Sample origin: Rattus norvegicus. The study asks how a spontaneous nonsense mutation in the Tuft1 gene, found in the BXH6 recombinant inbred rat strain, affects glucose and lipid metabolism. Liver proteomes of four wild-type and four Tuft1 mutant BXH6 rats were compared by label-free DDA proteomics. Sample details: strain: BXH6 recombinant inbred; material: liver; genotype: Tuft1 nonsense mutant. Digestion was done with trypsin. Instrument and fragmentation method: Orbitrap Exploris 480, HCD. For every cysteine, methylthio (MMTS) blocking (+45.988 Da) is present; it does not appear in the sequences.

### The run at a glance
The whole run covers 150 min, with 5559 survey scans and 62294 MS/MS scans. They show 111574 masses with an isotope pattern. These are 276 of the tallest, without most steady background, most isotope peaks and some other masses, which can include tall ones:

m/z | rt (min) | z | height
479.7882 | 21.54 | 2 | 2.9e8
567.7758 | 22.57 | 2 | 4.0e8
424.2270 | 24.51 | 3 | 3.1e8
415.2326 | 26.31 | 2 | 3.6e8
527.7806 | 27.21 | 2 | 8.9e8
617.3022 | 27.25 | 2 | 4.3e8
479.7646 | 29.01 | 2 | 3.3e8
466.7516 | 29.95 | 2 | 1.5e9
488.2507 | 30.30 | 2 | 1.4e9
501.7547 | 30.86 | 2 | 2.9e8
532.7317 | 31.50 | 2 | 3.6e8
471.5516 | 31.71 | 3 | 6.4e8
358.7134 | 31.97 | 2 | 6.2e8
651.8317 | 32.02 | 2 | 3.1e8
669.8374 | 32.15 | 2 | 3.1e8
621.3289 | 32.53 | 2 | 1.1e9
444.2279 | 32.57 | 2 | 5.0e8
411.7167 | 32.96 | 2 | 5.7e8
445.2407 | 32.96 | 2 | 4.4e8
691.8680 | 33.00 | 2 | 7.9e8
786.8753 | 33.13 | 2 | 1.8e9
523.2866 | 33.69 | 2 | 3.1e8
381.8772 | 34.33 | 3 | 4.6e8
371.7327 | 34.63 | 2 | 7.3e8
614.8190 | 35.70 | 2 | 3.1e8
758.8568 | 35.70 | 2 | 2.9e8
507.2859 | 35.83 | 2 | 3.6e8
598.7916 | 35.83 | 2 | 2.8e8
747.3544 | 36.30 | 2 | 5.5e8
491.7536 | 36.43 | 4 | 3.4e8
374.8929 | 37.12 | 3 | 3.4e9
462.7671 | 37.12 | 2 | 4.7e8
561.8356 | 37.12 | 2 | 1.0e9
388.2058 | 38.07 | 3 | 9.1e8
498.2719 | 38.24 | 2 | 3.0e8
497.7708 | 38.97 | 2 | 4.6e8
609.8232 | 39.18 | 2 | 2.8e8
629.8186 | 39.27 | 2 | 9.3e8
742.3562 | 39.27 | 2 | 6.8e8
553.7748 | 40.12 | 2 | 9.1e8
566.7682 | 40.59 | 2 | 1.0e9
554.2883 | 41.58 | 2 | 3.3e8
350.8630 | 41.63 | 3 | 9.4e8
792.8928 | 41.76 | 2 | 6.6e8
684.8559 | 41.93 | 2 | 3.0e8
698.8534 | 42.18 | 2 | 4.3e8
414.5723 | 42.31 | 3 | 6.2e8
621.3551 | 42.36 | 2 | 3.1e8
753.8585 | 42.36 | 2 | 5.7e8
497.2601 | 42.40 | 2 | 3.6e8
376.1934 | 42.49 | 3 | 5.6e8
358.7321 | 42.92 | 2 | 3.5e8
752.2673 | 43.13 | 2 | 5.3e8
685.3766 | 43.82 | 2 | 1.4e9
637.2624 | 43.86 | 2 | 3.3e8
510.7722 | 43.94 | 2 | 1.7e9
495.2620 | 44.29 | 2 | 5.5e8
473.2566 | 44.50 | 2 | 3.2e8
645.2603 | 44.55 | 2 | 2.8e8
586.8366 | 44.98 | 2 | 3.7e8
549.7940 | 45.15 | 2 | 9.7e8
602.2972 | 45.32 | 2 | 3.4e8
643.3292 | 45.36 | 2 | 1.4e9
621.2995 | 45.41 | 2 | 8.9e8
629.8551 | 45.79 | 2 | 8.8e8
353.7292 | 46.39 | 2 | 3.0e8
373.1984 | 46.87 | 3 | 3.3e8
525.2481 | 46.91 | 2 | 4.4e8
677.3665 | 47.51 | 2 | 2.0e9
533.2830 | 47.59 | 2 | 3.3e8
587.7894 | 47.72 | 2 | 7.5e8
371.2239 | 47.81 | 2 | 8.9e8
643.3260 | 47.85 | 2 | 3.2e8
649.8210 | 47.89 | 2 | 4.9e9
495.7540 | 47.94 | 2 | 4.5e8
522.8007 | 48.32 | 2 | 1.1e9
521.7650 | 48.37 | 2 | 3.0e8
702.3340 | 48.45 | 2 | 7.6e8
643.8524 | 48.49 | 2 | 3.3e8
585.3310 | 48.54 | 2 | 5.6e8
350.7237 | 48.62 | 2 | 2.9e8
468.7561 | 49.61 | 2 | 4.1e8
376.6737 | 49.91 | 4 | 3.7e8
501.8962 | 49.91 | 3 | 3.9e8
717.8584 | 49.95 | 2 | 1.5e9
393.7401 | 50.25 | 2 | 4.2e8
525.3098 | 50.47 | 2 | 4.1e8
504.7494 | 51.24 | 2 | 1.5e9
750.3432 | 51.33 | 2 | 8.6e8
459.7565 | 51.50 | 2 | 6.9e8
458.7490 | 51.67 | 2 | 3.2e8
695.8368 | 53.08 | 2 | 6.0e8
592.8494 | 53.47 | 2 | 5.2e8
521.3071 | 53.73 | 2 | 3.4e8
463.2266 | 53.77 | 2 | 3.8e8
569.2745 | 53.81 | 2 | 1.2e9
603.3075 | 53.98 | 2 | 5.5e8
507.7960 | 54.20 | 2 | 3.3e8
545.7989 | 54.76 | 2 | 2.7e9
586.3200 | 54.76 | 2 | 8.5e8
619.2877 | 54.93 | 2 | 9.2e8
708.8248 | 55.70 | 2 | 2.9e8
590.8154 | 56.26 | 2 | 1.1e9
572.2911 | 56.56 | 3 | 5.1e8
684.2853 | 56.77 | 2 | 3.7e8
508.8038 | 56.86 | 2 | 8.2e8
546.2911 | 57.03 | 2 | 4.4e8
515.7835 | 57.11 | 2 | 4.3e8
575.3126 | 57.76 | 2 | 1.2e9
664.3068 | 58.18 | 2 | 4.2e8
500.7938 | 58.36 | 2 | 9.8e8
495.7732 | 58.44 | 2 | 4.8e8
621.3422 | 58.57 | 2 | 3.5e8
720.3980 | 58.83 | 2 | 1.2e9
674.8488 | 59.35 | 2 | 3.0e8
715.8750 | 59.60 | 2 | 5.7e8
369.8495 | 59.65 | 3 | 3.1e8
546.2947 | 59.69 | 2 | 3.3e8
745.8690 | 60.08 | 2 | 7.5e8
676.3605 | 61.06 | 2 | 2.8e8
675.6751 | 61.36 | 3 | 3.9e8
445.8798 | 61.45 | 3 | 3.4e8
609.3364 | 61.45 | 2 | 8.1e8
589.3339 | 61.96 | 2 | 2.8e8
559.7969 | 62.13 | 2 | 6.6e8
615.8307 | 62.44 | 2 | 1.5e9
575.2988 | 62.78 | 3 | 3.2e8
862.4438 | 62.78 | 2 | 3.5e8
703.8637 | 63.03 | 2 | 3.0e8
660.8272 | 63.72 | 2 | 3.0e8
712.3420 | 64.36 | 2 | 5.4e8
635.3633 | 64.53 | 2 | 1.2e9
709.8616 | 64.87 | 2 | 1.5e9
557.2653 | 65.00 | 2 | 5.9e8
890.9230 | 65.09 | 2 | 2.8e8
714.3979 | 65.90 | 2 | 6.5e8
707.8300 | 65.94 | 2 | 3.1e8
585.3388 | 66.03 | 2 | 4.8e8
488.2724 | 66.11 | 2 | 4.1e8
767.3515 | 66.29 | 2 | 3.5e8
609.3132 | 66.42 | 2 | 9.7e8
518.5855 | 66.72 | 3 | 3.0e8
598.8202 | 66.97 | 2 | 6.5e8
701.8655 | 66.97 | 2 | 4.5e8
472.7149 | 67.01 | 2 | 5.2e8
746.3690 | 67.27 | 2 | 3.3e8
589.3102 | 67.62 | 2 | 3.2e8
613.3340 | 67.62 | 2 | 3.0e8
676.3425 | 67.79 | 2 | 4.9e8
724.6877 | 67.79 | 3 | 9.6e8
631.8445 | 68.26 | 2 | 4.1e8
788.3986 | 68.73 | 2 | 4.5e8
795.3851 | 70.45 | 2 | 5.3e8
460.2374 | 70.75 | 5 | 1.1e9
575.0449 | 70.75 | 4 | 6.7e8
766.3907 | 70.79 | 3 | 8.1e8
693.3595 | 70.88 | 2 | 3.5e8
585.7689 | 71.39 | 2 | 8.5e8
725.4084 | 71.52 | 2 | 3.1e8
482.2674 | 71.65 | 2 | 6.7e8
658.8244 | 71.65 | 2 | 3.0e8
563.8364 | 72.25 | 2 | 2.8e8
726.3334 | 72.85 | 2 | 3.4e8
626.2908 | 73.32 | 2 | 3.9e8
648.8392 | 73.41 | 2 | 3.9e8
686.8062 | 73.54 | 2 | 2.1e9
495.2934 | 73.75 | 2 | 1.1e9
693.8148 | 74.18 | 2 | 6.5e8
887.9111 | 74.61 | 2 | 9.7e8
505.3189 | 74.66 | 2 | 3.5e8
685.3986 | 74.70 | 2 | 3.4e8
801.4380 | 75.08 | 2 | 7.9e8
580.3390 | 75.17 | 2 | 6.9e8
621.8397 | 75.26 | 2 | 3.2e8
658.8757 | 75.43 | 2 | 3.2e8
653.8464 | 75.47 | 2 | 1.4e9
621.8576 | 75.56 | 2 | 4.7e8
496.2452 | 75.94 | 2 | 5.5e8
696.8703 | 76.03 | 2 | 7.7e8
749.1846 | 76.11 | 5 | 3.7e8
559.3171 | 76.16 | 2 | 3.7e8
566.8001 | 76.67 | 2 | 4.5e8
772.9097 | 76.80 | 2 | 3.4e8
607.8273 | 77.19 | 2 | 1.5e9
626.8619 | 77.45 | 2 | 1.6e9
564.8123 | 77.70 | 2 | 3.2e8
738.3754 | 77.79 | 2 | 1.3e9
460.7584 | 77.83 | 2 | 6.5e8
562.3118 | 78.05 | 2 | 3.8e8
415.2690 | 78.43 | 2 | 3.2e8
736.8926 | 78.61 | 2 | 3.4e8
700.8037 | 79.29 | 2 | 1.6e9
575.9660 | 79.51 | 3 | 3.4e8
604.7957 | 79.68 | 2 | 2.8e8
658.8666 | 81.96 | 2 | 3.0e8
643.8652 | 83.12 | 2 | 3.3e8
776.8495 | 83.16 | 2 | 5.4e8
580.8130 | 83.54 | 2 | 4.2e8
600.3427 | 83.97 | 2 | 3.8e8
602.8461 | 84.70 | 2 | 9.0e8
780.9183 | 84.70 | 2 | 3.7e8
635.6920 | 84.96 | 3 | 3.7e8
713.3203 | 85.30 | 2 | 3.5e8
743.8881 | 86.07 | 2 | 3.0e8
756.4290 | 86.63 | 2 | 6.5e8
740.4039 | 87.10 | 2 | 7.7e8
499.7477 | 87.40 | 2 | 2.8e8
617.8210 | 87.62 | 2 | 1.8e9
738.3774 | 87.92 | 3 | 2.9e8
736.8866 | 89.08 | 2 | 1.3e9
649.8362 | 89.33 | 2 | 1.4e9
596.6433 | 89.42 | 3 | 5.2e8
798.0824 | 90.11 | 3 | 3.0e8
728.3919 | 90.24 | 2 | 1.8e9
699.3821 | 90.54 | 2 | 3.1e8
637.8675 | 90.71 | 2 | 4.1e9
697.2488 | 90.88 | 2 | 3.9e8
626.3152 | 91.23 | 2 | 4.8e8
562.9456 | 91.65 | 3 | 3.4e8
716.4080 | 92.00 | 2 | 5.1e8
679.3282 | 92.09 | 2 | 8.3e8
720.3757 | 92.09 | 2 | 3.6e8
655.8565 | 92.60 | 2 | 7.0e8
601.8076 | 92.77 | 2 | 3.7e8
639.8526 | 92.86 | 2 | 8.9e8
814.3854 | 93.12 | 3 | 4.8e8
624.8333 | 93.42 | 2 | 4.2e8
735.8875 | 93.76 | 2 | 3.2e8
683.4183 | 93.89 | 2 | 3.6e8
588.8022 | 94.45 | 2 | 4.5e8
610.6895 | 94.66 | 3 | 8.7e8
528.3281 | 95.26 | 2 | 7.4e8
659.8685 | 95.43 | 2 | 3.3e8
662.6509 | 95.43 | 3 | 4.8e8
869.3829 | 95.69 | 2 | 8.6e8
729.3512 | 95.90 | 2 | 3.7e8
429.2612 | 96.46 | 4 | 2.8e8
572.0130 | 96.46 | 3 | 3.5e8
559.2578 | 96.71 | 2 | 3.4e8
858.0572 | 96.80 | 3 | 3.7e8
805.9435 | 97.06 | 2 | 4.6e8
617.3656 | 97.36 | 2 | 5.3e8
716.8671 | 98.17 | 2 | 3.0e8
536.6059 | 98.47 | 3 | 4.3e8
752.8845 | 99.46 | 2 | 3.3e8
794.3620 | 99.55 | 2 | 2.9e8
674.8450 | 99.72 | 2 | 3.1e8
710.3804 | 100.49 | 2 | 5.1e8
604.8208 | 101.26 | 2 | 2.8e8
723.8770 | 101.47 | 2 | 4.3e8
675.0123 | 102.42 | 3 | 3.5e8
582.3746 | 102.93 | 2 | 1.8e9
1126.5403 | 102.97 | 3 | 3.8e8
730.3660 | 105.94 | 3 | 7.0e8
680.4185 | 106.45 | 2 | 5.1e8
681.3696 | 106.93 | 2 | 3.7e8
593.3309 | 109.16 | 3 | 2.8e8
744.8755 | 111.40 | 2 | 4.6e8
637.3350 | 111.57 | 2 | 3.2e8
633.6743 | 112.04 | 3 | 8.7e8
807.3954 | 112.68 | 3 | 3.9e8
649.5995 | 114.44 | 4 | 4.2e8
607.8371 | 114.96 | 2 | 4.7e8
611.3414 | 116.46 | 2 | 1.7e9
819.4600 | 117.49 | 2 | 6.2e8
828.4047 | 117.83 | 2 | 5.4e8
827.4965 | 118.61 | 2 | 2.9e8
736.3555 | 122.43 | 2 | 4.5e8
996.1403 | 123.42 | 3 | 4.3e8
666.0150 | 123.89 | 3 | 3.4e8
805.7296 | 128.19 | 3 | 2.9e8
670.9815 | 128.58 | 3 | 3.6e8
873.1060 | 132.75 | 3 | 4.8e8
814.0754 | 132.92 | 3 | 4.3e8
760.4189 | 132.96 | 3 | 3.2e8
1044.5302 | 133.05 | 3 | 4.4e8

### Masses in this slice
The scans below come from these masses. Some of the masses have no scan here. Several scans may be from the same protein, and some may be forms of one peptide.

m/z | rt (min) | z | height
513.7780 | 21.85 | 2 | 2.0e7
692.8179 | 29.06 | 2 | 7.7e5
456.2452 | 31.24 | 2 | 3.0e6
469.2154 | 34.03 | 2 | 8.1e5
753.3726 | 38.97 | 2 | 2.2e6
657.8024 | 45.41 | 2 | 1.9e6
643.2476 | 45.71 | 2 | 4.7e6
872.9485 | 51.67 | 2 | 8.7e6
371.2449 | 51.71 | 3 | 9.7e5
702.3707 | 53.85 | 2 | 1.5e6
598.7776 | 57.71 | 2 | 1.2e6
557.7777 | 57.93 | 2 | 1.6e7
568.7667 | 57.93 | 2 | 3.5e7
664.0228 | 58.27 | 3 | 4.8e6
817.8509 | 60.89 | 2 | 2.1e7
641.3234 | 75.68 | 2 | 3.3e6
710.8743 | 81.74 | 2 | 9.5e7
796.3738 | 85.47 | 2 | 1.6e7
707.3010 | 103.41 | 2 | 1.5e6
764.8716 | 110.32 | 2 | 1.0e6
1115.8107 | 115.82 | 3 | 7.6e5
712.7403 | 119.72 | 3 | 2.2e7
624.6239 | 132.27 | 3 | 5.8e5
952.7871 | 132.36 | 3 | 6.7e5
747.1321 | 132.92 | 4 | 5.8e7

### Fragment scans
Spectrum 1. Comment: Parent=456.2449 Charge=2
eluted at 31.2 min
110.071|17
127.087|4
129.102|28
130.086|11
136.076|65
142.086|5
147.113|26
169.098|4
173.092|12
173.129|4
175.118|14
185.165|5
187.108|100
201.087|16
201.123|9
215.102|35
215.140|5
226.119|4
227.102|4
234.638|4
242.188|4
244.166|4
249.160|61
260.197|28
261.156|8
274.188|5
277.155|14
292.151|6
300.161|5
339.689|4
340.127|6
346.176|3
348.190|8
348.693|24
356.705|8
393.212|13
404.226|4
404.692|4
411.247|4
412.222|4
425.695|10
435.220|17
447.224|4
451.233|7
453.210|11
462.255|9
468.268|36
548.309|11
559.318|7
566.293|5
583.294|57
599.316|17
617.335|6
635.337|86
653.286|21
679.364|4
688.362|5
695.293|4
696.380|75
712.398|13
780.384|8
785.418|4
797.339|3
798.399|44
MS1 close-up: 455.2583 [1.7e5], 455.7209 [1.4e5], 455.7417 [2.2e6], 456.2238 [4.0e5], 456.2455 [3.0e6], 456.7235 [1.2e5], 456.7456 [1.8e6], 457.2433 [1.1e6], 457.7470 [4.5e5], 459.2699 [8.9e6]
Fragment ions: 129.102 = y1-18 | 130.086 = y1-17 | 136.076 = imm Y | 147.113 = y1 | 249.160 = a2 | 261.156 = y2 | 277.155 = b2 | 346.176 = b3-18 | 348.190 = y3 | 435.220 = y4 | 548.309 = y5 | 635.337 = y6 | 780.384 = y7-18 | 798.399 = y7
What it could be:
  IYSLSSNK	0.99

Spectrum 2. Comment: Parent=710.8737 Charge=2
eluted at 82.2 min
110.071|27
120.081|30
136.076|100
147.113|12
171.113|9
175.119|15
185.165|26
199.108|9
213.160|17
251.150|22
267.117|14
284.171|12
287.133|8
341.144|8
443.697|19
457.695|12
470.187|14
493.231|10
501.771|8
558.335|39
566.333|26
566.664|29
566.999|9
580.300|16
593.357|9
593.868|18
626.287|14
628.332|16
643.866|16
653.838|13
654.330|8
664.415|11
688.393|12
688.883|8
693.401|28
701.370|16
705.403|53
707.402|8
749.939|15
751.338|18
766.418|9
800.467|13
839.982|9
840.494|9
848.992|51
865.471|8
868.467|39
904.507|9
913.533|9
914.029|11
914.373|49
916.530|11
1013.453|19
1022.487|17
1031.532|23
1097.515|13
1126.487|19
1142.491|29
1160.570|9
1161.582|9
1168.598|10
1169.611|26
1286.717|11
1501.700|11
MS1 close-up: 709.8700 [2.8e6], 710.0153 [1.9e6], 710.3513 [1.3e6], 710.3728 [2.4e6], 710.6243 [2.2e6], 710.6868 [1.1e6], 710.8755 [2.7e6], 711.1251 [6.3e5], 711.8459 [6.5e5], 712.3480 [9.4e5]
Fragment ions: 110.071 = imm H | 120.081 = imm F | 136.076 = imm Y | 175.119 = y1 | 501.771 = y8^2+ | 766.418 = y6 | 865.471 = y7
What it could be:
  GDVFHVVDTLYR	0.60

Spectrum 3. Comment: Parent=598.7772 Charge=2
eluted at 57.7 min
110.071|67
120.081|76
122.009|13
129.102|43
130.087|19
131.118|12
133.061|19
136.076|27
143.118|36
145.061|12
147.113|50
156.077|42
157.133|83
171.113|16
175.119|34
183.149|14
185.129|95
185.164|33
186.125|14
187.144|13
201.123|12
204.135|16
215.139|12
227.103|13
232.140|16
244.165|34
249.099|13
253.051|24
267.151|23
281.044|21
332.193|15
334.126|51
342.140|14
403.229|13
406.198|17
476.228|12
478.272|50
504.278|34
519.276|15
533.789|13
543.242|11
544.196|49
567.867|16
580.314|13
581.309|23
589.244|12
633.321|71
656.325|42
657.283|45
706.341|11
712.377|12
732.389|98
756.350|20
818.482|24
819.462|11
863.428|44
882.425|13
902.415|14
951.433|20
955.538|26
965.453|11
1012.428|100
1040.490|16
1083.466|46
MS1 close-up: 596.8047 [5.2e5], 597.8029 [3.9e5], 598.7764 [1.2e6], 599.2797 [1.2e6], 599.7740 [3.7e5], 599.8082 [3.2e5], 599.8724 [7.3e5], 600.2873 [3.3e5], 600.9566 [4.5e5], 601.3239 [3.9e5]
Fragment ions: 129.102 = y1-18 | 130.087 = y1-17 | 147.113 = y1 | 157.133 = a2 | 185.129 = b2 | 186.125 = y2-18 | 204.135 = y2 | 332.193 = y3 | 334.126 = b3 | 403.229 = y4 | 504.278 = y5 | 633.321 = y6 | 732.389 = y7 | 863.428 = y8 | 1012.428 = y9 | 1083.466 = y10
What it could be:
  LACMVETAQGK	0.99

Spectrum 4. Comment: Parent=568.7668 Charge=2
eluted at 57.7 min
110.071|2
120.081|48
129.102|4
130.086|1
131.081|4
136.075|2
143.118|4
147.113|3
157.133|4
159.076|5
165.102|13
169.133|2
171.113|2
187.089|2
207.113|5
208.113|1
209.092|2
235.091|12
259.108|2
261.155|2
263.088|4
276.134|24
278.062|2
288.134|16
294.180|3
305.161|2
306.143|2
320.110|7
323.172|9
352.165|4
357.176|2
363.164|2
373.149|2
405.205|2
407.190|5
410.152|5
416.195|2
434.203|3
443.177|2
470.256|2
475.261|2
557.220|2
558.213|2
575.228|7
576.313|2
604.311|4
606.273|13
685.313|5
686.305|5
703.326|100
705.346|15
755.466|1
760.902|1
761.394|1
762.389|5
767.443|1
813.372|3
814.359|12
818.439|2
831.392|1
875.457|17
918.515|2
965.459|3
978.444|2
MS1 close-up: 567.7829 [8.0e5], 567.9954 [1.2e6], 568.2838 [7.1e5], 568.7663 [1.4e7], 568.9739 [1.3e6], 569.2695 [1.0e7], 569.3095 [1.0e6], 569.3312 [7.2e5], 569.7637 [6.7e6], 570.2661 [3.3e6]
Fragment ions: 120.081 = imm F | 129.102 = y1-18 | 130.086 = y1-17 | 131.081 = a2 | 147.113 = y1 | 159.076 = b2 | 261.155 = y2 | 276.134 = FQ internal | 288.134 = b3-18 | 294.180 = PPV internal | 306.143 = b3 | 323.172 = QPP internal | 352.165 = y6^2+ | 363.164 = SFQ internal | 410.152 = y3 | 416.195 = y7^2+ | 434.203 = b4 | 443.177 = PPVC internal | 557.220 = PPVCN internal | 606.273 = y5 | 686.305 = y6-17 | 703.326 = y6 | 814.359 = y7-17 | 831.392 = y7 | 978.444 = y8
What it could be:
  ASFQPPVCNK	0.99

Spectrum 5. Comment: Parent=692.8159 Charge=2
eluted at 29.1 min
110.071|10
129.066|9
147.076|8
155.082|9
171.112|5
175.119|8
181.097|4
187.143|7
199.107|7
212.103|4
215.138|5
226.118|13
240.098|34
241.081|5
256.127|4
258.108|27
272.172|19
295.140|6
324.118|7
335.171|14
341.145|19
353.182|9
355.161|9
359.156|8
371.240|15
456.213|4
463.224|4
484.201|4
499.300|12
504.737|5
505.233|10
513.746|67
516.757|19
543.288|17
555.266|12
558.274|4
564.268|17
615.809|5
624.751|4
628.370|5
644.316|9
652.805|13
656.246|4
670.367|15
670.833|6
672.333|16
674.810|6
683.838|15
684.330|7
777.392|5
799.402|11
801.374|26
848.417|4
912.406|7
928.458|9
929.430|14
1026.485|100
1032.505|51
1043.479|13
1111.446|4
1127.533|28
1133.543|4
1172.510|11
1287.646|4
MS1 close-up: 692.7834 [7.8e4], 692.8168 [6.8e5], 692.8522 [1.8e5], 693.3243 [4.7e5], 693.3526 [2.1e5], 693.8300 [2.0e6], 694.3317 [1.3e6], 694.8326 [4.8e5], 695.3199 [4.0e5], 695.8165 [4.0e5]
Fragment ions: 171.112 = TP-28 internal | 175.119 = y1 | 181.097 = TP-18 internal | 199.107 = TP internal | 226.118 = PQ internal | 240.098 = b2-18 | 241.081 = b2-17 | 258.108 = b2 | 272.172 = y2 | 341.145 = b3-18 | 355.161 = PQE internal | 359.156 = b3 | 371.240 = y3 | 456.213 = b4 | 484.201 = PQEE internal | 504.737 = y9-18^2+ | 505.233 = y9-17^2+ | 513.746 = y9^2+ | 543.288 = y5 | 555.266 = y10-18^2+ | 564.268 = y10^2+ | 672.333 = y6 | 801.374 = y7 | 912.406 = y8-17 | 929.430 = y8 | 1026.485 = y9 | 1127.533 = y10
What it could be:
  EQTPQEEGDVPR	0.90

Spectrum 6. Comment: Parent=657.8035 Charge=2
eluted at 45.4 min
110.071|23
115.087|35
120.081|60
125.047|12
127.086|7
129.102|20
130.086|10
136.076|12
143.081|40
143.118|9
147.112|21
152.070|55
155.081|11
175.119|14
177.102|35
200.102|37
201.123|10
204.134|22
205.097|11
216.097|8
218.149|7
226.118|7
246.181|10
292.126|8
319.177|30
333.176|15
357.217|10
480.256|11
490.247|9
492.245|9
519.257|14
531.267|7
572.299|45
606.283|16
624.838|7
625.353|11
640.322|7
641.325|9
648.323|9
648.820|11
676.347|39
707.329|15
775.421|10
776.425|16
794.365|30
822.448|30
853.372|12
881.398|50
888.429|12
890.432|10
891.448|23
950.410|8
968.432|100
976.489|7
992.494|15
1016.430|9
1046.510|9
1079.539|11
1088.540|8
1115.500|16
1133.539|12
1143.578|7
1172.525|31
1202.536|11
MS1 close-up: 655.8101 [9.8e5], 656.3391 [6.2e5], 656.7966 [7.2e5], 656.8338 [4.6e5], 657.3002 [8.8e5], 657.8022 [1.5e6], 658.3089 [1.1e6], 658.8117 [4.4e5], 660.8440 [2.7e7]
Fragment ions: 115.087 = a2 | 120.081 = imm F | 129.102 = y1-18 | 130.086 = y1-17 | 143.081 = b2 | 147.112 = y1 | 177.102 = GF-28 internal | 200.102 = b3 | 204.134 = y2 | 205.097 = GF internal | 292.126 = GFS internal | 333.176 = y3 | 519.257 = y4 | 606.283 = y5 | 707.329 = y6 | 794.365 = y7 | 881.398 = y8 | 968.432 = y9 | 1115.500 = y10 | 1172.525 = y11
What it could be:
  AAGFSSSTSWEGK	0.99

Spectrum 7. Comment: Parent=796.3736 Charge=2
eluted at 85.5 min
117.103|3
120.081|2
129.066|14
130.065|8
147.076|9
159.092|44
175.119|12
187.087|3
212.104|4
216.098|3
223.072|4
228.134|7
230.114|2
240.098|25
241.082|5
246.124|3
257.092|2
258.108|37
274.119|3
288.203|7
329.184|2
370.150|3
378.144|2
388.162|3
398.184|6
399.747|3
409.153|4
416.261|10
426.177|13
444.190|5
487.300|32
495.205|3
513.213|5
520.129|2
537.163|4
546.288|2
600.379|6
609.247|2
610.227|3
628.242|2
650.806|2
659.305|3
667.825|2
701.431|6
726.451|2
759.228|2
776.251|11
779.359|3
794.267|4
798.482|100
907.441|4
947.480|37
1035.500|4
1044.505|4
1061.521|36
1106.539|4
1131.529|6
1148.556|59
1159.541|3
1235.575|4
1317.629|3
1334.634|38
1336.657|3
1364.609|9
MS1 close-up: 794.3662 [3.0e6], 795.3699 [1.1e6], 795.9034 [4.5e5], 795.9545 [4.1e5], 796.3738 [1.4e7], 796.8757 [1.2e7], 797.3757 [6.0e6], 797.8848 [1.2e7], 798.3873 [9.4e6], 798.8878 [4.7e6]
Fragment ions: 159.092 = imm W | 175.119 = y1 | 230.114 = a2 | 240.098 = b2-18 | 241.082 = b2-17 | 246.124 = WS-28 internal | 258.108 = b2 | 274.119 = WS internal | 288.203 = y2 | 370.150 = WSN-18 internal | 388.162 = WSN internal | 399.747 = y7^2+ | 416.261 = y3 | 426.177 = b3-18 | 444.190 = b3 | 487.300 = y4 | 513.213 = b4-18 | 600.379 = y5 | 628.242 = b5-17 | 659.305 = y11-17^2+ | 667.825 = y11^2+ | 701.431 = y6 | 776.251 = b6-18 | 794.267 = b6 | 798.482 = y7 | 947.480 = y8 | 1044.505 = y9-17 | 1061.521 = y9 | 1131.529 = y10-17 | 1148.556 = y10 | 1334.634 = y11
What it could be:
  EQWSNCPTIAQIR	0.99

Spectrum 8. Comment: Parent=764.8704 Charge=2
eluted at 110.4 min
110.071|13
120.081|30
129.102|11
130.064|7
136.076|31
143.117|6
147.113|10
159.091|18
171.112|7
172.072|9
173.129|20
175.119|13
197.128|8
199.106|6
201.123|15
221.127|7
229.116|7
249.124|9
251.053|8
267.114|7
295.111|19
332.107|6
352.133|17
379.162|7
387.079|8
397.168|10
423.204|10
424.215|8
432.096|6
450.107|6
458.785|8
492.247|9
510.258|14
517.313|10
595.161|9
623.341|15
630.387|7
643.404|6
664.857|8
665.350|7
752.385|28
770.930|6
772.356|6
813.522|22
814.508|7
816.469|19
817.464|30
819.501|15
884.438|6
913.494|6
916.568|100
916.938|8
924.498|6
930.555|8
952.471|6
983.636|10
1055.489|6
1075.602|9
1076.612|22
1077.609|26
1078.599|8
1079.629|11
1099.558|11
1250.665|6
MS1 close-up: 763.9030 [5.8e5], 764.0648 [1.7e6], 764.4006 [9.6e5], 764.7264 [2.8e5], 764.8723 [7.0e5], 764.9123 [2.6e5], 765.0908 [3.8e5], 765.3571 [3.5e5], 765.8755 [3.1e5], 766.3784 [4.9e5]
Fragment ions: 120.081 = imm F | 136.076 = imm Y | 175.119 = y1 | 251.053 = a2 | 432.096 = b4-18 | 450.107 = b4 | 458.785 = y8^2+ | 595.161 = b5-18 | 819.501 = y7 | 916.568 = y8 | 1079.629 = y9 | 1250.665 = y11
What it could be:
  ECGNYPGFLTILR	0.90

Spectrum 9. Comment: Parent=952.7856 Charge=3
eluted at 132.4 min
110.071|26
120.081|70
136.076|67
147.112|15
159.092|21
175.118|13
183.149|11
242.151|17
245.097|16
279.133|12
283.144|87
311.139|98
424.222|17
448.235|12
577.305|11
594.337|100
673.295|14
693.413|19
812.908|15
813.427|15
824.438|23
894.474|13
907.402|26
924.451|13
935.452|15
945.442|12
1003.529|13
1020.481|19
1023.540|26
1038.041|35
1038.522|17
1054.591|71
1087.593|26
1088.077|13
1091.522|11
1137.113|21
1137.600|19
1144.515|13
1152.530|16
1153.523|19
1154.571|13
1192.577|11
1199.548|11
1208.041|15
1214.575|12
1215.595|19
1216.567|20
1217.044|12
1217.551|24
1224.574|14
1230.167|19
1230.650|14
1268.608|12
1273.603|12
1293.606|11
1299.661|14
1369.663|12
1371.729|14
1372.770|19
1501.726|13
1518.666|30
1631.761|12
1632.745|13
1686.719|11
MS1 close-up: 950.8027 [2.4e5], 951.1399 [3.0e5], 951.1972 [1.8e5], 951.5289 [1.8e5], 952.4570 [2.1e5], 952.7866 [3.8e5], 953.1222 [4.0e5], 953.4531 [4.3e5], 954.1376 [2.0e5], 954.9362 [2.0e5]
Fragment ions: 120.081 = imm F | 136.076 = imm Y | 175.118 = y1 | 673.295 = y5 | 907.402 = y7 | 1020.481 = y8 | 1091.522 = y9 | 1192.577 = y10 | 1293.606 = y11 | 1686.719 = y14
What it could be:
  VISTGVQAGIPM(ox)PCFTTALSFYDGYR	0.90
Likely interfering peptide: FYIQGGDWGSLICTNMAQMVPNHVK [z=3] - 147.112 = y1 | 311.139 = b2 | 424.222 = b3 | 594.337 = y5 | 1023.540 = y9 | 1224.574 = b11 | 1518.666 = y13 | 1631.761 = y14

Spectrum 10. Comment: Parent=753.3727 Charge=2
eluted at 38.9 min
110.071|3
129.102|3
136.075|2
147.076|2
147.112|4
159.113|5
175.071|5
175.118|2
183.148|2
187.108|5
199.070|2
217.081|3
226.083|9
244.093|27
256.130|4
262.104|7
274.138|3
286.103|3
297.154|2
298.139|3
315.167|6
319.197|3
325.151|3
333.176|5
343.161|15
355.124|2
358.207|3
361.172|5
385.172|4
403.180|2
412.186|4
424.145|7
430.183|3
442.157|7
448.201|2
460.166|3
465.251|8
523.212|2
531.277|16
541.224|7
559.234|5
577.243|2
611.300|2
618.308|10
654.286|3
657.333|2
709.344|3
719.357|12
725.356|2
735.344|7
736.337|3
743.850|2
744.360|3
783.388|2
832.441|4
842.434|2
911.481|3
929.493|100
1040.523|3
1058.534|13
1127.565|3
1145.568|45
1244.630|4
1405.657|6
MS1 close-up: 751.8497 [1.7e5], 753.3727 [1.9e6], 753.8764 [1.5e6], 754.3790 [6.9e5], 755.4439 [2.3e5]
Fragment ions: 129.102 = y1-18 | 147.076 = a2 | 147.112 = y1 | 159.113 = SV-28 internal | 175.071 = b2 | 187.108 = SV internal | 199.070 = SE-18 internal | 217.081 = SE internal | 244.093 = b3-18 | 256.130 = SSV-18 internal | 262.104 = b3 | 274.138 = SSV internal | 319.197 = y3 | 333.176 = a4 | 343.161 = b4-18 | 361.172 = b4 | 385.172 = PDTA internal | 403.180 = SVSE internal | 448.201 = b5 | 465.251 = y9^2+ | 531.277 = y5 | 559.234 = b6-18 | 577.243 = b6 | 611.300 = PLTSPD internal | 618.308 = y6 | 657.333 = y13-18^2+ | 719.357 = y7 | 744.360 = precursor-18^2+ | 832.441 = y8 | 911.481 = y9-18 | 929.493 = y9 | 1040.523 = y10-18 | 1058.534 = y10 | 1127.565 = y11-18 | 1145.568 = y11 | 1244.630 = y12
What it could be:
  SSSVSEPLTSPDTAK	0.99

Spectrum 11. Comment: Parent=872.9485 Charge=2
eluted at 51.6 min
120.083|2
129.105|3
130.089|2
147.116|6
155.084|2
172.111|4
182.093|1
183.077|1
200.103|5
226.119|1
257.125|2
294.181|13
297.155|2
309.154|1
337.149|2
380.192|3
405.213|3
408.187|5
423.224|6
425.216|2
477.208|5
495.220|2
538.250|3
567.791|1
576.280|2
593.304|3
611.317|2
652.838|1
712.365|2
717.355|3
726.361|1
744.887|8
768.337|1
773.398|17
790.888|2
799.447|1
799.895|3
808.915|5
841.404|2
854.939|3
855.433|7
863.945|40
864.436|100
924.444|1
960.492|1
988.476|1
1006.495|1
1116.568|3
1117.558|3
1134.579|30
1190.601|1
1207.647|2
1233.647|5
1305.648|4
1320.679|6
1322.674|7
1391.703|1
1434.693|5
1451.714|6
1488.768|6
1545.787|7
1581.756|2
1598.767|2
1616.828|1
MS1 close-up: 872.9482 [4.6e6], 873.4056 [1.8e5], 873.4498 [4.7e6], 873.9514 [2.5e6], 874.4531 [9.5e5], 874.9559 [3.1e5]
Fragment ions: 120.083 = imm F | 130.089 = y1-17 | 147.116 = y1 | 172.111 = a2 | 182.093 = b2-18 | 183.077 = b2-17 | 200.103 = b2 | 226.119 = AGP internal | 257.125 = b3 | 294.181 = y2 | 297.155 = AGPA internal | 337.149 = b4-17 | 405.213 = y3-18 | 408.187 = b5-17 | 423.224 = y3 | 425.216 = b5 | 495.220 = b6-17 | 538.250 = y4 | 567.791 = y9^2+ | 593.304 = b7-18 | 611.317 = b7 | 652.838 = b13-18^2+ | 712.365 = PLRTED internal | 717.355 = b14-18^2+ | 726.361 = b14^2+ | 744.887 = y13^2+ | 768.337 = y6 | 773.398 = y14^2+ | 790.888 = b15-18^2+ | 799.895 = b15^2+ | 808.915 = y15^2+ | 863.945 = precursor-18^2+ | 864.436 = precursor-17^2+ | 924.444 = y7 | 1116.568 = y9-18 | 1117.558 = y9-17 | 1134.579 = y9 | 1190.601 = b12-17 | 1207.647 = b12 | 1233.647 = y10 | 1305.648 = b13-17 | 1320.679 = y11 | 1322.674 = b13 | 1391.703 = y12 | 1434.693 = b14-17 | 1451.714 = b14 | 1488.768 = y13 | 1545.787 = y14 | 1581.756 = b15-17 | 1598.767 = b15 | 1616.828 = y15
What it could be:
  QAGPASVPLRTEDEFK	0.99

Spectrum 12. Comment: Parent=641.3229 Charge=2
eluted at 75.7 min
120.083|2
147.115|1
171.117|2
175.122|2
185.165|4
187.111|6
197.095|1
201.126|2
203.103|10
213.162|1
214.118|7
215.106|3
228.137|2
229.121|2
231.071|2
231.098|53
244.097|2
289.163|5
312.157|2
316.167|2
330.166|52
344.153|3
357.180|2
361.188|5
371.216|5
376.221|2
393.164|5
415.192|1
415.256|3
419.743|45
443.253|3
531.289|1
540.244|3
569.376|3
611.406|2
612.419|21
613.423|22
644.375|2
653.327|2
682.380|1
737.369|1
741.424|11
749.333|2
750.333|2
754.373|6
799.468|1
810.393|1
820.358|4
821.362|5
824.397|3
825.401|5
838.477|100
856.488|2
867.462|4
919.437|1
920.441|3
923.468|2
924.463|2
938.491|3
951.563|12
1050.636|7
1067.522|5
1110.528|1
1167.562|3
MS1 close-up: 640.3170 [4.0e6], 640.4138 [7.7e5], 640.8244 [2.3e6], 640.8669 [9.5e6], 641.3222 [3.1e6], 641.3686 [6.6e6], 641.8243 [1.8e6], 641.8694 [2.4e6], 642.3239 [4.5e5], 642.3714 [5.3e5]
Fragment ions: 175.122 = y1 | 187.111 = a2 | 197.095 = b2-18 | 215.106 = b2 | 540.244 = y4 | 653.327 = y5 | 754.373 = y6 | 867.462 = y7 | 938.491 = y8 | 1067.522 = y9
What it could be:
  DVEALTLYSDR	0.90
Likely interfering peptide: TEVIPPLIENR [z=2] - 231.098 = b2 | 289.163 = y2 | 330.166 = b3 | 443.253 = b4 | 531.289 = y4 | 644.375 = y5 | 741.424 = y6 | 838.477 = y7 | 951.563 = y8 | 1050.636 = y9

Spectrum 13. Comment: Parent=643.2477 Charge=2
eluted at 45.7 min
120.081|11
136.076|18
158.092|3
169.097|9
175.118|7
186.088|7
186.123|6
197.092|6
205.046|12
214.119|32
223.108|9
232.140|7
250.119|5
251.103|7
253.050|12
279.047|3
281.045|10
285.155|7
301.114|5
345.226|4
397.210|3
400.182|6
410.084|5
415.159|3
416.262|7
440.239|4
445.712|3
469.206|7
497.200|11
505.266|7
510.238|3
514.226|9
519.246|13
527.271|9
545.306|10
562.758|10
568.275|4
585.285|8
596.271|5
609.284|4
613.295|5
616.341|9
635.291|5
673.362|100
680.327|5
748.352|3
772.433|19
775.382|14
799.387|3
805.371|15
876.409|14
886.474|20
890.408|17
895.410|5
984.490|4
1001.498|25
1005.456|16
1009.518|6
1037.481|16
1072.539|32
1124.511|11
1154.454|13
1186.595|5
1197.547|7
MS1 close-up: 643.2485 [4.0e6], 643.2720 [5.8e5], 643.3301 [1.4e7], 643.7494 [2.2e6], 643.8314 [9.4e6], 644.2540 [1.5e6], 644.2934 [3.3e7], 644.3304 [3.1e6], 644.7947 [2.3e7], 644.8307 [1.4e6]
Fragment ions: 136.076 = imm Y | 253.050 = a2 | 281.045 = b2 | 397.210 = y3 | 410.084 = b3 | 585.285 = y5 | 748.352 = y6 | 805.371 = y7 | 876.409 = y8 | 1005.456 = y9 | 1154.454 = y10
What it could be:
  MCEAGYSTSYK	0.99
Likely interfering peptide: VNADNVGAEALGR [z=2] - 175.118 = y1 | 214.119 = b2 | 232.140 = y2 | 285.155 = b3 | 345.226 = y3 | 400.182 = b4 | 416.262 = y4 | 514.226 = b5 | 545.306 = y5 | 613.295 = b6 | 616.341 = y6 | 673.362 = y7 | 772.433 = y8 | 886.474 = y9 | 1001.498 = y10 | 1072.539 = y11

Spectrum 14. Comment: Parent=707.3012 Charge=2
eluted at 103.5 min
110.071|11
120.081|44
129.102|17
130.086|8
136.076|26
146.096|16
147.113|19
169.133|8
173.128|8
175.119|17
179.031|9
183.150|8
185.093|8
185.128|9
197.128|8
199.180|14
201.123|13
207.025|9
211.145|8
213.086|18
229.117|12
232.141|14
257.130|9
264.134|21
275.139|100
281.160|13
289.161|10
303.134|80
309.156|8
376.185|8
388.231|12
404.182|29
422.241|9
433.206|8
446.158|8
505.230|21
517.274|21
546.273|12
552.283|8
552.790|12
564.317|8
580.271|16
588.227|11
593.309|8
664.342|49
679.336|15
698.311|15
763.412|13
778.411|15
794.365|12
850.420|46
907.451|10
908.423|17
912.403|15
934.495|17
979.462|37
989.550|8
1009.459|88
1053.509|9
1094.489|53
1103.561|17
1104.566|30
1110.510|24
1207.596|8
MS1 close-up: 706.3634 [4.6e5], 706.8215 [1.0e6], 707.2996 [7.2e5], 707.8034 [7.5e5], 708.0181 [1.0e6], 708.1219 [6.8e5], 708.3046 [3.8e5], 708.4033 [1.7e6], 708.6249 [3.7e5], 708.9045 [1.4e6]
Fragment ions: 120.081 = imm F | 175.119 = y1 | 179.031 = a2 | 207.025 = b2 | 289.161 = y2 | 376.185 = FEV internal | 388.231 = y3 | 517.274 = y4 | 664.342 = y5 | 850.420 = y6 | 979.462 = y7 | 1094.489 = y8
What it could be:
  GCIDEWFEVNR	0.99

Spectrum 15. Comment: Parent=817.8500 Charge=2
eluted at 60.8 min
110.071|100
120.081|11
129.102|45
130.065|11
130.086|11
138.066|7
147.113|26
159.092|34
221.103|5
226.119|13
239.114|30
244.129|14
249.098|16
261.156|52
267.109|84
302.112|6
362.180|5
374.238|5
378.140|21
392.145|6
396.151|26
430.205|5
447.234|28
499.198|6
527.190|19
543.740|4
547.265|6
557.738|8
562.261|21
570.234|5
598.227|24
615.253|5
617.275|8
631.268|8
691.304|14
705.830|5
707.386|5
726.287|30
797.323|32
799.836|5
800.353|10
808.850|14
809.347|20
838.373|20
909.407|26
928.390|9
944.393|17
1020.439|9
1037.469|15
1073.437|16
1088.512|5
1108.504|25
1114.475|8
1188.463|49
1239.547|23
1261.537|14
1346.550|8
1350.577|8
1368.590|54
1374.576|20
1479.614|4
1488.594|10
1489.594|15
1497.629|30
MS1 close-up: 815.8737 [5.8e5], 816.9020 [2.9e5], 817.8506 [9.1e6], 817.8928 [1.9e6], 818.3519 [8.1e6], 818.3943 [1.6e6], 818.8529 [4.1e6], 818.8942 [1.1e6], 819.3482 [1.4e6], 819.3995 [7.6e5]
Fragment ions: 110.071 = imm H | 120.081 = imm F | 129.102 = y1-18 | 130.086 = y1-17 | 147.113 = y1 | 159.092 = imm W | 239.114 = a2 | 244.129 = y2-17 | 249.098 = b2-18 | 261.156 = y2 | 267.109 = b2 | 302.112 = DW internal | 378.140 = b3-18 | 392.145 = FED internal | 396.151 = b3 | 430.205 = y3-17 | 447.234 = y3 | 499.198 = a4 | 527.190 = b4 | 562.261 = y4 | 570.234 = a5 | 598.227 = b5 | 691.304 = y5 | 726.287 = b6 | 797.323 = b7 | 808.850 = precursor-18^2+ | 809.347 = precursor-18^2+ isotope | 838.373 = y6 | 909.407 = y7 | 944.393 = b8 | 1020.439 = y8-17 | 1037.469 = y8 | 1073.437 = b9 | 1108.504 = y9 | 1188.463 = b10 | 1239.547 = y10 | 1350.577 = y11-18 | 1368.590 = y11 | 1479.614 = y12-18 | 1488.594 = b12 | 1489.594 = b12 isotope | 1497.629 = y12
What it could be:
  HEEMAQAFEDWNK	0.99

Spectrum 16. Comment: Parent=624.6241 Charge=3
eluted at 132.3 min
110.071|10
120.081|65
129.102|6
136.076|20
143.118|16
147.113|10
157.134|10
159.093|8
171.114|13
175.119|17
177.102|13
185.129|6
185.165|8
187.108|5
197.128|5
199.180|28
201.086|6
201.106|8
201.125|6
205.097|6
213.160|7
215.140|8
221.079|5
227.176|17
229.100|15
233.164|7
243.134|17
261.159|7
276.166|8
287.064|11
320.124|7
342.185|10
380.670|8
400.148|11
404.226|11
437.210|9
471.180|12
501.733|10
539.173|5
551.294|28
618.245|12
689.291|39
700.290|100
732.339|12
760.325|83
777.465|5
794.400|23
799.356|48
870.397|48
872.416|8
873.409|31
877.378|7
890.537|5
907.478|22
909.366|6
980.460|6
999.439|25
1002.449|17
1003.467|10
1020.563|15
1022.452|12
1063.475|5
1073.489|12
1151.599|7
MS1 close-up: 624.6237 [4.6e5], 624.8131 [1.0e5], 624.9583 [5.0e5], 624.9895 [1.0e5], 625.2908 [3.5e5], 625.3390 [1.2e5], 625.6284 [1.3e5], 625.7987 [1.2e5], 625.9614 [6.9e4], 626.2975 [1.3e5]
Fragment ions: 110.071 = imm H | 120.081 = imm F | 143.118 = AV-28 internal | 157.134 = IA-28 internal | 171.114 = AV internal | 175.119 = y1 | 185.129 = IA internal | 201.086 = EA internal | 215.140 = LE-28 internal | 243.134 = LE internal | 276.166 = y2 | 287.064 = b2 | 380.670 = b7^2+ | 400.148 = b3 | 404.226 = y3 | 437.210 = b8^2+ | 471.180 = b4 | 501.733 = b9^2+ | 551.294 = y4 | 618.245 = b5 | 689.291 = b6 | 700.290 = y5 | 760.325 = b7 | 799.356 = y6 | 870.397 = y7 | 873.409 = b8 | 999.439 = y8 | 1002.449 = b9 | 1073.489 = b10
What it could be:
  CHIAFAALEAVCFQTR	0.99

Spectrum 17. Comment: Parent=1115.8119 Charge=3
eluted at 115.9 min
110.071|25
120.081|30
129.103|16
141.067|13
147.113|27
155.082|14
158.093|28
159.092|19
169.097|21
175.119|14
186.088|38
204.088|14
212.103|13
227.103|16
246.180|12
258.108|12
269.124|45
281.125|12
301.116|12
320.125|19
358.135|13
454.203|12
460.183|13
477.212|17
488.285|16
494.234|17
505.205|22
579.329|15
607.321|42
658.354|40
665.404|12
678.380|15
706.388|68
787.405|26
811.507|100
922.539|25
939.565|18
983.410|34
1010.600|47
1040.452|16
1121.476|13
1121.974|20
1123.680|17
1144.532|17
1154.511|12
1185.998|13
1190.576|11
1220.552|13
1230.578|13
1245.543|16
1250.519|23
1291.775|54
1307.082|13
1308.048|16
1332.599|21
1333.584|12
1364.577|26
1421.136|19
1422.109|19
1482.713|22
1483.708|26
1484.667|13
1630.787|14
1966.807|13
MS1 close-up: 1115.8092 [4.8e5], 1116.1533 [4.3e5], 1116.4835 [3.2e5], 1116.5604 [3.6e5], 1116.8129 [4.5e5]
Fragment ions: 110.071 = imm H | 120.081 = imm F | 129.103 = y1-18 | 147.113 = y1 | 158.093 = a2 | 159.092 = imm W | 186.088 = b2 | 246.180 = y2 | 301.116 = b3 | 320.125 = DGF internal | 358.135 = b4 | 477.212 = a5 | 505.205 = b5 | 658.354 = y5 | 787.405 = y6 | 983.410 = y17^2+ | 1121.476 = y19^2+ | 1121.974 = y19^2+ isotope | 1144.532 = y10 | 1185.998 = y20^2+ | 1250.519 = y21^2+ | 1364.577 = y23^2+ | 1421.136 = y24^2+
What it could be:
  NADGFIDLEEYIGDM(ox)YSHDGNADEPEWVK	0.99

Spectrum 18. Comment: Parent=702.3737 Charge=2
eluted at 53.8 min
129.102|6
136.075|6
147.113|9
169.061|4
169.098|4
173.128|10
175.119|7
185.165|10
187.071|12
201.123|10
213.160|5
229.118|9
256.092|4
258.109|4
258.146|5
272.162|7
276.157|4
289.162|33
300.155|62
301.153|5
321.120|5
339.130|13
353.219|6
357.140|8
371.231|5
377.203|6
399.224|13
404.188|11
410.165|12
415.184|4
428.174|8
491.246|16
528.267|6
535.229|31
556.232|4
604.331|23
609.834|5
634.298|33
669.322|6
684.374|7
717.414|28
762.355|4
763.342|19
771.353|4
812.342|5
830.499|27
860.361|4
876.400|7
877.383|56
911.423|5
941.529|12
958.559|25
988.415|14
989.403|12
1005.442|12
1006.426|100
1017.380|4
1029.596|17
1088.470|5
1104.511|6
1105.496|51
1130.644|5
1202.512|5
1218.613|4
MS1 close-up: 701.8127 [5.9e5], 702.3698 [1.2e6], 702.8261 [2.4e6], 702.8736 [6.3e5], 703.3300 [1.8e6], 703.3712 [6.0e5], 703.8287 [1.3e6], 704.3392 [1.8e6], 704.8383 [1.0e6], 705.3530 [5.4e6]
Fragment ions: 129.102 = y1-18 | 147.113 = y1 | 169.061 = b2-18 | 187.071 = b2 | 256.092 = b3-18 | 258.146 = y2-18 | 276.157 = y2 | 301.153 = TAQ internal | 357.140 = b4-18 | 377.203 = y3 | 428.174 = b5-18 | 491.246 = y4 | 556.232 = b6-18 | 604.331 = y5 | 669.322 = b7-18 | 717.414 = y6 | 830.499 = y7 | 941.529 = y8-17 | 958.559 = y8 | 1029.596 = y9 | 1130.644 = y10
What it could be:
  EGSTAQLIINTEK	0.99

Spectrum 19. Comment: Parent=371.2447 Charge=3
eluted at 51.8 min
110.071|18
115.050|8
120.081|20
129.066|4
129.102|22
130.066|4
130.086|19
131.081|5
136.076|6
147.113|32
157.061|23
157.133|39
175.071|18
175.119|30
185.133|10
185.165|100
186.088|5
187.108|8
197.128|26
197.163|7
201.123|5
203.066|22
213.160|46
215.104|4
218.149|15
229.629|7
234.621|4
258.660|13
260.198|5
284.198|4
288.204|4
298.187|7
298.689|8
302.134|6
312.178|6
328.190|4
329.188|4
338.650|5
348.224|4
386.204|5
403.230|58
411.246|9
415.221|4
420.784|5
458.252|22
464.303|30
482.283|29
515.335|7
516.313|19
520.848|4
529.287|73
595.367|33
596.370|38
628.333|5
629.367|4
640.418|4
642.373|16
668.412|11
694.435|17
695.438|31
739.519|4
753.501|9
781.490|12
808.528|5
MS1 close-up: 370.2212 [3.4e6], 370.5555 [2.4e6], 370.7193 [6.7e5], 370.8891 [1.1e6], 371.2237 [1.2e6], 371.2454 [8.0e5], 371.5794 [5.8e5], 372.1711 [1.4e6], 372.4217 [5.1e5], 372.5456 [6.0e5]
Fragment ions: 129.102 = y1-18 | 130.086 = y1-17 | 147.113 = y1 | 157.133 = a2 | 260.198 = y2 | 420.784 = y7^2+ | 464.303 = y8^2+ | 520.848 = y9^2+ | 739.519 = y6
What it could be:
  ALSTLRPLLK	0.90
Likely interfering peptide: SDVIVLAVHR [z=3] - 175.119 = y1 | 203.066 = b2 | 302.134 = b3 | 312.178 = y2 | 411.246 = y3 | 415.221 = b4 | 482.283 = y4 | 595.367 = y5 | 694.435 = y6

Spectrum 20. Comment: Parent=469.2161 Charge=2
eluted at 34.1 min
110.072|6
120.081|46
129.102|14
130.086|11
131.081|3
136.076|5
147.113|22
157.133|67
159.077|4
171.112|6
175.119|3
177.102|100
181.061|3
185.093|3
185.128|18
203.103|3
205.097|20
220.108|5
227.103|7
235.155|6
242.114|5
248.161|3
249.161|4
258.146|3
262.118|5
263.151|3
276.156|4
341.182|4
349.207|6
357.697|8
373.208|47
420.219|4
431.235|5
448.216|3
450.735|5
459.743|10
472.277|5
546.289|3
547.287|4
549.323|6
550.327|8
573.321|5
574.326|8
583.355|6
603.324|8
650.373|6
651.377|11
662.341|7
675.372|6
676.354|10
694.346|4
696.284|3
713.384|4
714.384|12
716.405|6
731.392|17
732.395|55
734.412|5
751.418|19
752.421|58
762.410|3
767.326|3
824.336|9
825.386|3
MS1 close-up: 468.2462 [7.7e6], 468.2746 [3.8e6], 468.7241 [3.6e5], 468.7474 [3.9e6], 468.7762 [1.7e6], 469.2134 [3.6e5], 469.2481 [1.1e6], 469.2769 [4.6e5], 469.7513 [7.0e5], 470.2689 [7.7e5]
Fragment ions: 171.112 = b2 | 175.119 = y1 | 448.216 = y4 | 547.287 = y5 | 696.284 = y6 | 767.326 = y7 | 824.336 = y8
What it could be:
  IGACVSGER	0.90

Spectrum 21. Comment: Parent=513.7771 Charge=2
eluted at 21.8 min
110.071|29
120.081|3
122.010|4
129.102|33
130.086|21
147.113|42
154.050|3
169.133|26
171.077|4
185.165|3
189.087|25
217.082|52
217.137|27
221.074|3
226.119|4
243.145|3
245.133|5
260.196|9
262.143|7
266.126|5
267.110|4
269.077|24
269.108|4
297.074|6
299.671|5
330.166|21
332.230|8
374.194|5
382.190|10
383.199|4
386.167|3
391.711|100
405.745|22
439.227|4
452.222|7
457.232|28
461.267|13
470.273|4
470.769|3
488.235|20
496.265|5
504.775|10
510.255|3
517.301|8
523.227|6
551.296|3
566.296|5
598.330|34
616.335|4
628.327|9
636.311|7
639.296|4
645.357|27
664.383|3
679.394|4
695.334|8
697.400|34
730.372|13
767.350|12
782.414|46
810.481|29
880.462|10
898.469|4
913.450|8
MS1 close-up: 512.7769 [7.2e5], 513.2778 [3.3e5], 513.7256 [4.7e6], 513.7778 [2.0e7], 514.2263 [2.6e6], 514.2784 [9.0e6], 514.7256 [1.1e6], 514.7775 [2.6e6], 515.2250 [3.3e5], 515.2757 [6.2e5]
Fragment ions: 110.071 = imm H | 129.102 = y1-18 | 130.086 = y1-17 | 147.113 = y1 | 217.137 = a2 | 245.133 = b2 | 260.196 = y2 | 266.126 = HQ internal | 269.108 = MH internal | 382.190 = b3 | 383.199 = y6-17^2+ | 386.167 = QEQ internal | 391.711 = y6^2+ | 457.232 = y7^2+ | 504.775 = precursor-18^2+ | 510.255 = b4 | 517.301 = y4 | 523.227 = HQEQ internal | 628.327 = y5-17 | 639.296 = b5 | 645.357 = y5 | 767.350 = b6 | 782.414 = y6 | 913.450 = y7
What it could be:
  LMHQEQLK	0.99

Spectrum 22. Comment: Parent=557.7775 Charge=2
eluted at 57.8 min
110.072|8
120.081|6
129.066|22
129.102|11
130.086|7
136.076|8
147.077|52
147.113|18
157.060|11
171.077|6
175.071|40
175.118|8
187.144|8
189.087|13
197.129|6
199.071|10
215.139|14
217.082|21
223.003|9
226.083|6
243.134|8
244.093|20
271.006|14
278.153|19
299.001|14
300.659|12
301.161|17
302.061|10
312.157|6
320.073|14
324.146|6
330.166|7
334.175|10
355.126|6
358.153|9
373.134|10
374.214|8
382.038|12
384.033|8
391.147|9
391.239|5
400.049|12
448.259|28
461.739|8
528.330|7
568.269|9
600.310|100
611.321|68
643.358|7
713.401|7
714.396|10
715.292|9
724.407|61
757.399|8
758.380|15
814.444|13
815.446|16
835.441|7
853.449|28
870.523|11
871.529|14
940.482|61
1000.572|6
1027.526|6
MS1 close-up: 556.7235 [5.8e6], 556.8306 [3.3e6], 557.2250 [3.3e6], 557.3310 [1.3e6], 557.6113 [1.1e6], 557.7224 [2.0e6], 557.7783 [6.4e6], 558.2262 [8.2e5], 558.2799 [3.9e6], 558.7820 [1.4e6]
Fragment ions: 129.102 = y1-18 | 130.086 = y1-17 | 136.076 = imm Y | 147.077 = a2 | 147.113 = y1 | 157.060 = b2-18 | 175.071 = b2 | 189.087 = SE-28 internal | 199.071 = SE-18 internal | 215.139 = EI-28 internal | 217.082 = SE internal | 243.134 = EI internal | 244.093 = b3-18 | 278.153 = y2 | 312.157 = SEI-18 internal | 330.166 = SEI internal | 334.175 = IYG internal | 373.134 = b4-18 | 374.214 = y3-17 | 391.147 = b4 | 391.239 = y3 | 448.259 = y4 | 461.739 = y8-18^2+ | 611.321 = y5 | 724.407 = y6 | 835.441 = y7-18 | 853.449 = y7 | 940.482 = y8
What it could be:
  SSSEIYGLMK	0.99

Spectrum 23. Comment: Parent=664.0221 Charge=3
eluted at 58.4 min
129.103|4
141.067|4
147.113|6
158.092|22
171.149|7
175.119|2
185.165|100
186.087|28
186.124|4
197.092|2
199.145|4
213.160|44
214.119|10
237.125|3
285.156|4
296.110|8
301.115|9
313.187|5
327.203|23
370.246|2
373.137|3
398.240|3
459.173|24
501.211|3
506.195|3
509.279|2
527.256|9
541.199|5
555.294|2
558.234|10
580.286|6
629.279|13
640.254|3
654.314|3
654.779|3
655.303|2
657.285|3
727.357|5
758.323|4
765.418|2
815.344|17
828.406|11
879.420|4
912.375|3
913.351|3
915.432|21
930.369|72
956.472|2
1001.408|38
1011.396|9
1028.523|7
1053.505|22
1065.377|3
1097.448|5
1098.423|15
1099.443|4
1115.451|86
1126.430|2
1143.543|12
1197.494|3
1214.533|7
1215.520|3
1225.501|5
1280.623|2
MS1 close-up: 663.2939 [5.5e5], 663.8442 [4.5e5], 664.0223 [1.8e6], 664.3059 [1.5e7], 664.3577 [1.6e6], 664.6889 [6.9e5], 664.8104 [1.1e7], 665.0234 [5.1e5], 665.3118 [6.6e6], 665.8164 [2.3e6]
Fragment ions: 158.092 = y1-17 | 171.149 = a2 | 175.119 = y1 | 199.145 = b2 | 313.187 = b3 | 527.256 = y9^2+ | 1053.505 = y9 | 1280.623 = y12
What it could be:
  VVNVANLGAVPSSQDNIHR	0.90

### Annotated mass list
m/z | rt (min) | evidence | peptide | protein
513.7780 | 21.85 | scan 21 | LMHQEQLK | a variant or close relative of Haao
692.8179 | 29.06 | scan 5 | EQTPQEEGDVPR | Golm1
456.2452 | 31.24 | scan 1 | IYSLSSNK | Sorbs2
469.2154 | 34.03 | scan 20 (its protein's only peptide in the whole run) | IGACVSGER | Np4 (rests on one peptide)
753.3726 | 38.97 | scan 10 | SSSVSEPLTSPDTAK | Fkbp15
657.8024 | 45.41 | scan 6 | AAGFSSSTSWEGK | Dhx29
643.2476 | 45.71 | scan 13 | MCEAGYSTSYK | Ctsb
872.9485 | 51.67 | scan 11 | QAGPASVPLRTEDEFK | Pdia3
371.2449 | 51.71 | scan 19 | ALSTLRPLLK | Pyroxd2
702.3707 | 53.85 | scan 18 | EGSTAQLIINTEK | Ap3b1
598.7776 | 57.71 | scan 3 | LACMVETAQGK | Dhx29
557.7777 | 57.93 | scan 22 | SSSEIYGLMK | Gk
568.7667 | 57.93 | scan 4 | ASFQPPVCNK | Haao
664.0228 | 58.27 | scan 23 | VVNVANLGAVPSSQDNIHR | Ap3b1
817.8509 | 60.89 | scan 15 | HEEMAQAFEDWNK | Pgd
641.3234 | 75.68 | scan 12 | DVEALTLYSDR | Saraf
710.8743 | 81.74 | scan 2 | GDVFHVVDTLYR (uncertain) | Tjp3, if the peptide is right
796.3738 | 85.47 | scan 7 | EQWSNCPTIAQIR | Ctsb
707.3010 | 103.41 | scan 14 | GCIDEWFEVNR | Znrf2
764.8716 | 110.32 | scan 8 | ECGNYPGFLTILR | Thoc2
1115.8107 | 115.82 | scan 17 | NADGFIDLEEYIGDM(ox)YSHDGNADEPEWVK | Calu
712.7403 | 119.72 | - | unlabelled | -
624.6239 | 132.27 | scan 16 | CHIAFAALEAVCFQTR | Gk
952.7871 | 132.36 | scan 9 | VISTGVQAGIPM(ox)PCFTTALSFYDGYR | Pgd
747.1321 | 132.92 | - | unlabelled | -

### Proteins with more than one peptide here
- Scans 3 and 6: 2 peptides of ATP-dependent RNA helicase DHX29 (Dhx29, D3ZHW0). These scans cover residues 1187-1199 and 1240-1250 of its 1366 residues.
- Scans 4 and 21: 2 peptides of 3-hydroxyanthranilate 3,4-dioxygenase (Haao, P46953) or of its close relatives.
- Scans 7 and 13: 2 peptides of Cathepsin B (Ctsb, P00787). These scans cover residues 88-100 and 210-220 of its 339 residues.
- Scans 9 and 15: 2 peptides of 6-phosphogluconate dehydrogenase, decarboxylating (Pgd, P85968). These scans cover residues 213-225 and 409-434 of its 483 residues.
- Scans 16 and 22: 2 peptides of Glycerol kinase (Gk, Q63060). These scans cover residues 235-244 and 396-411 of its 559 residues.
- Scans 18 and 23: 2 peptides of AP-3 complex subunit beta (Ap3b1, A0ABK0LIE5). These scans cover residues 1031-1049 and 1069-1081 of its 1099 residues.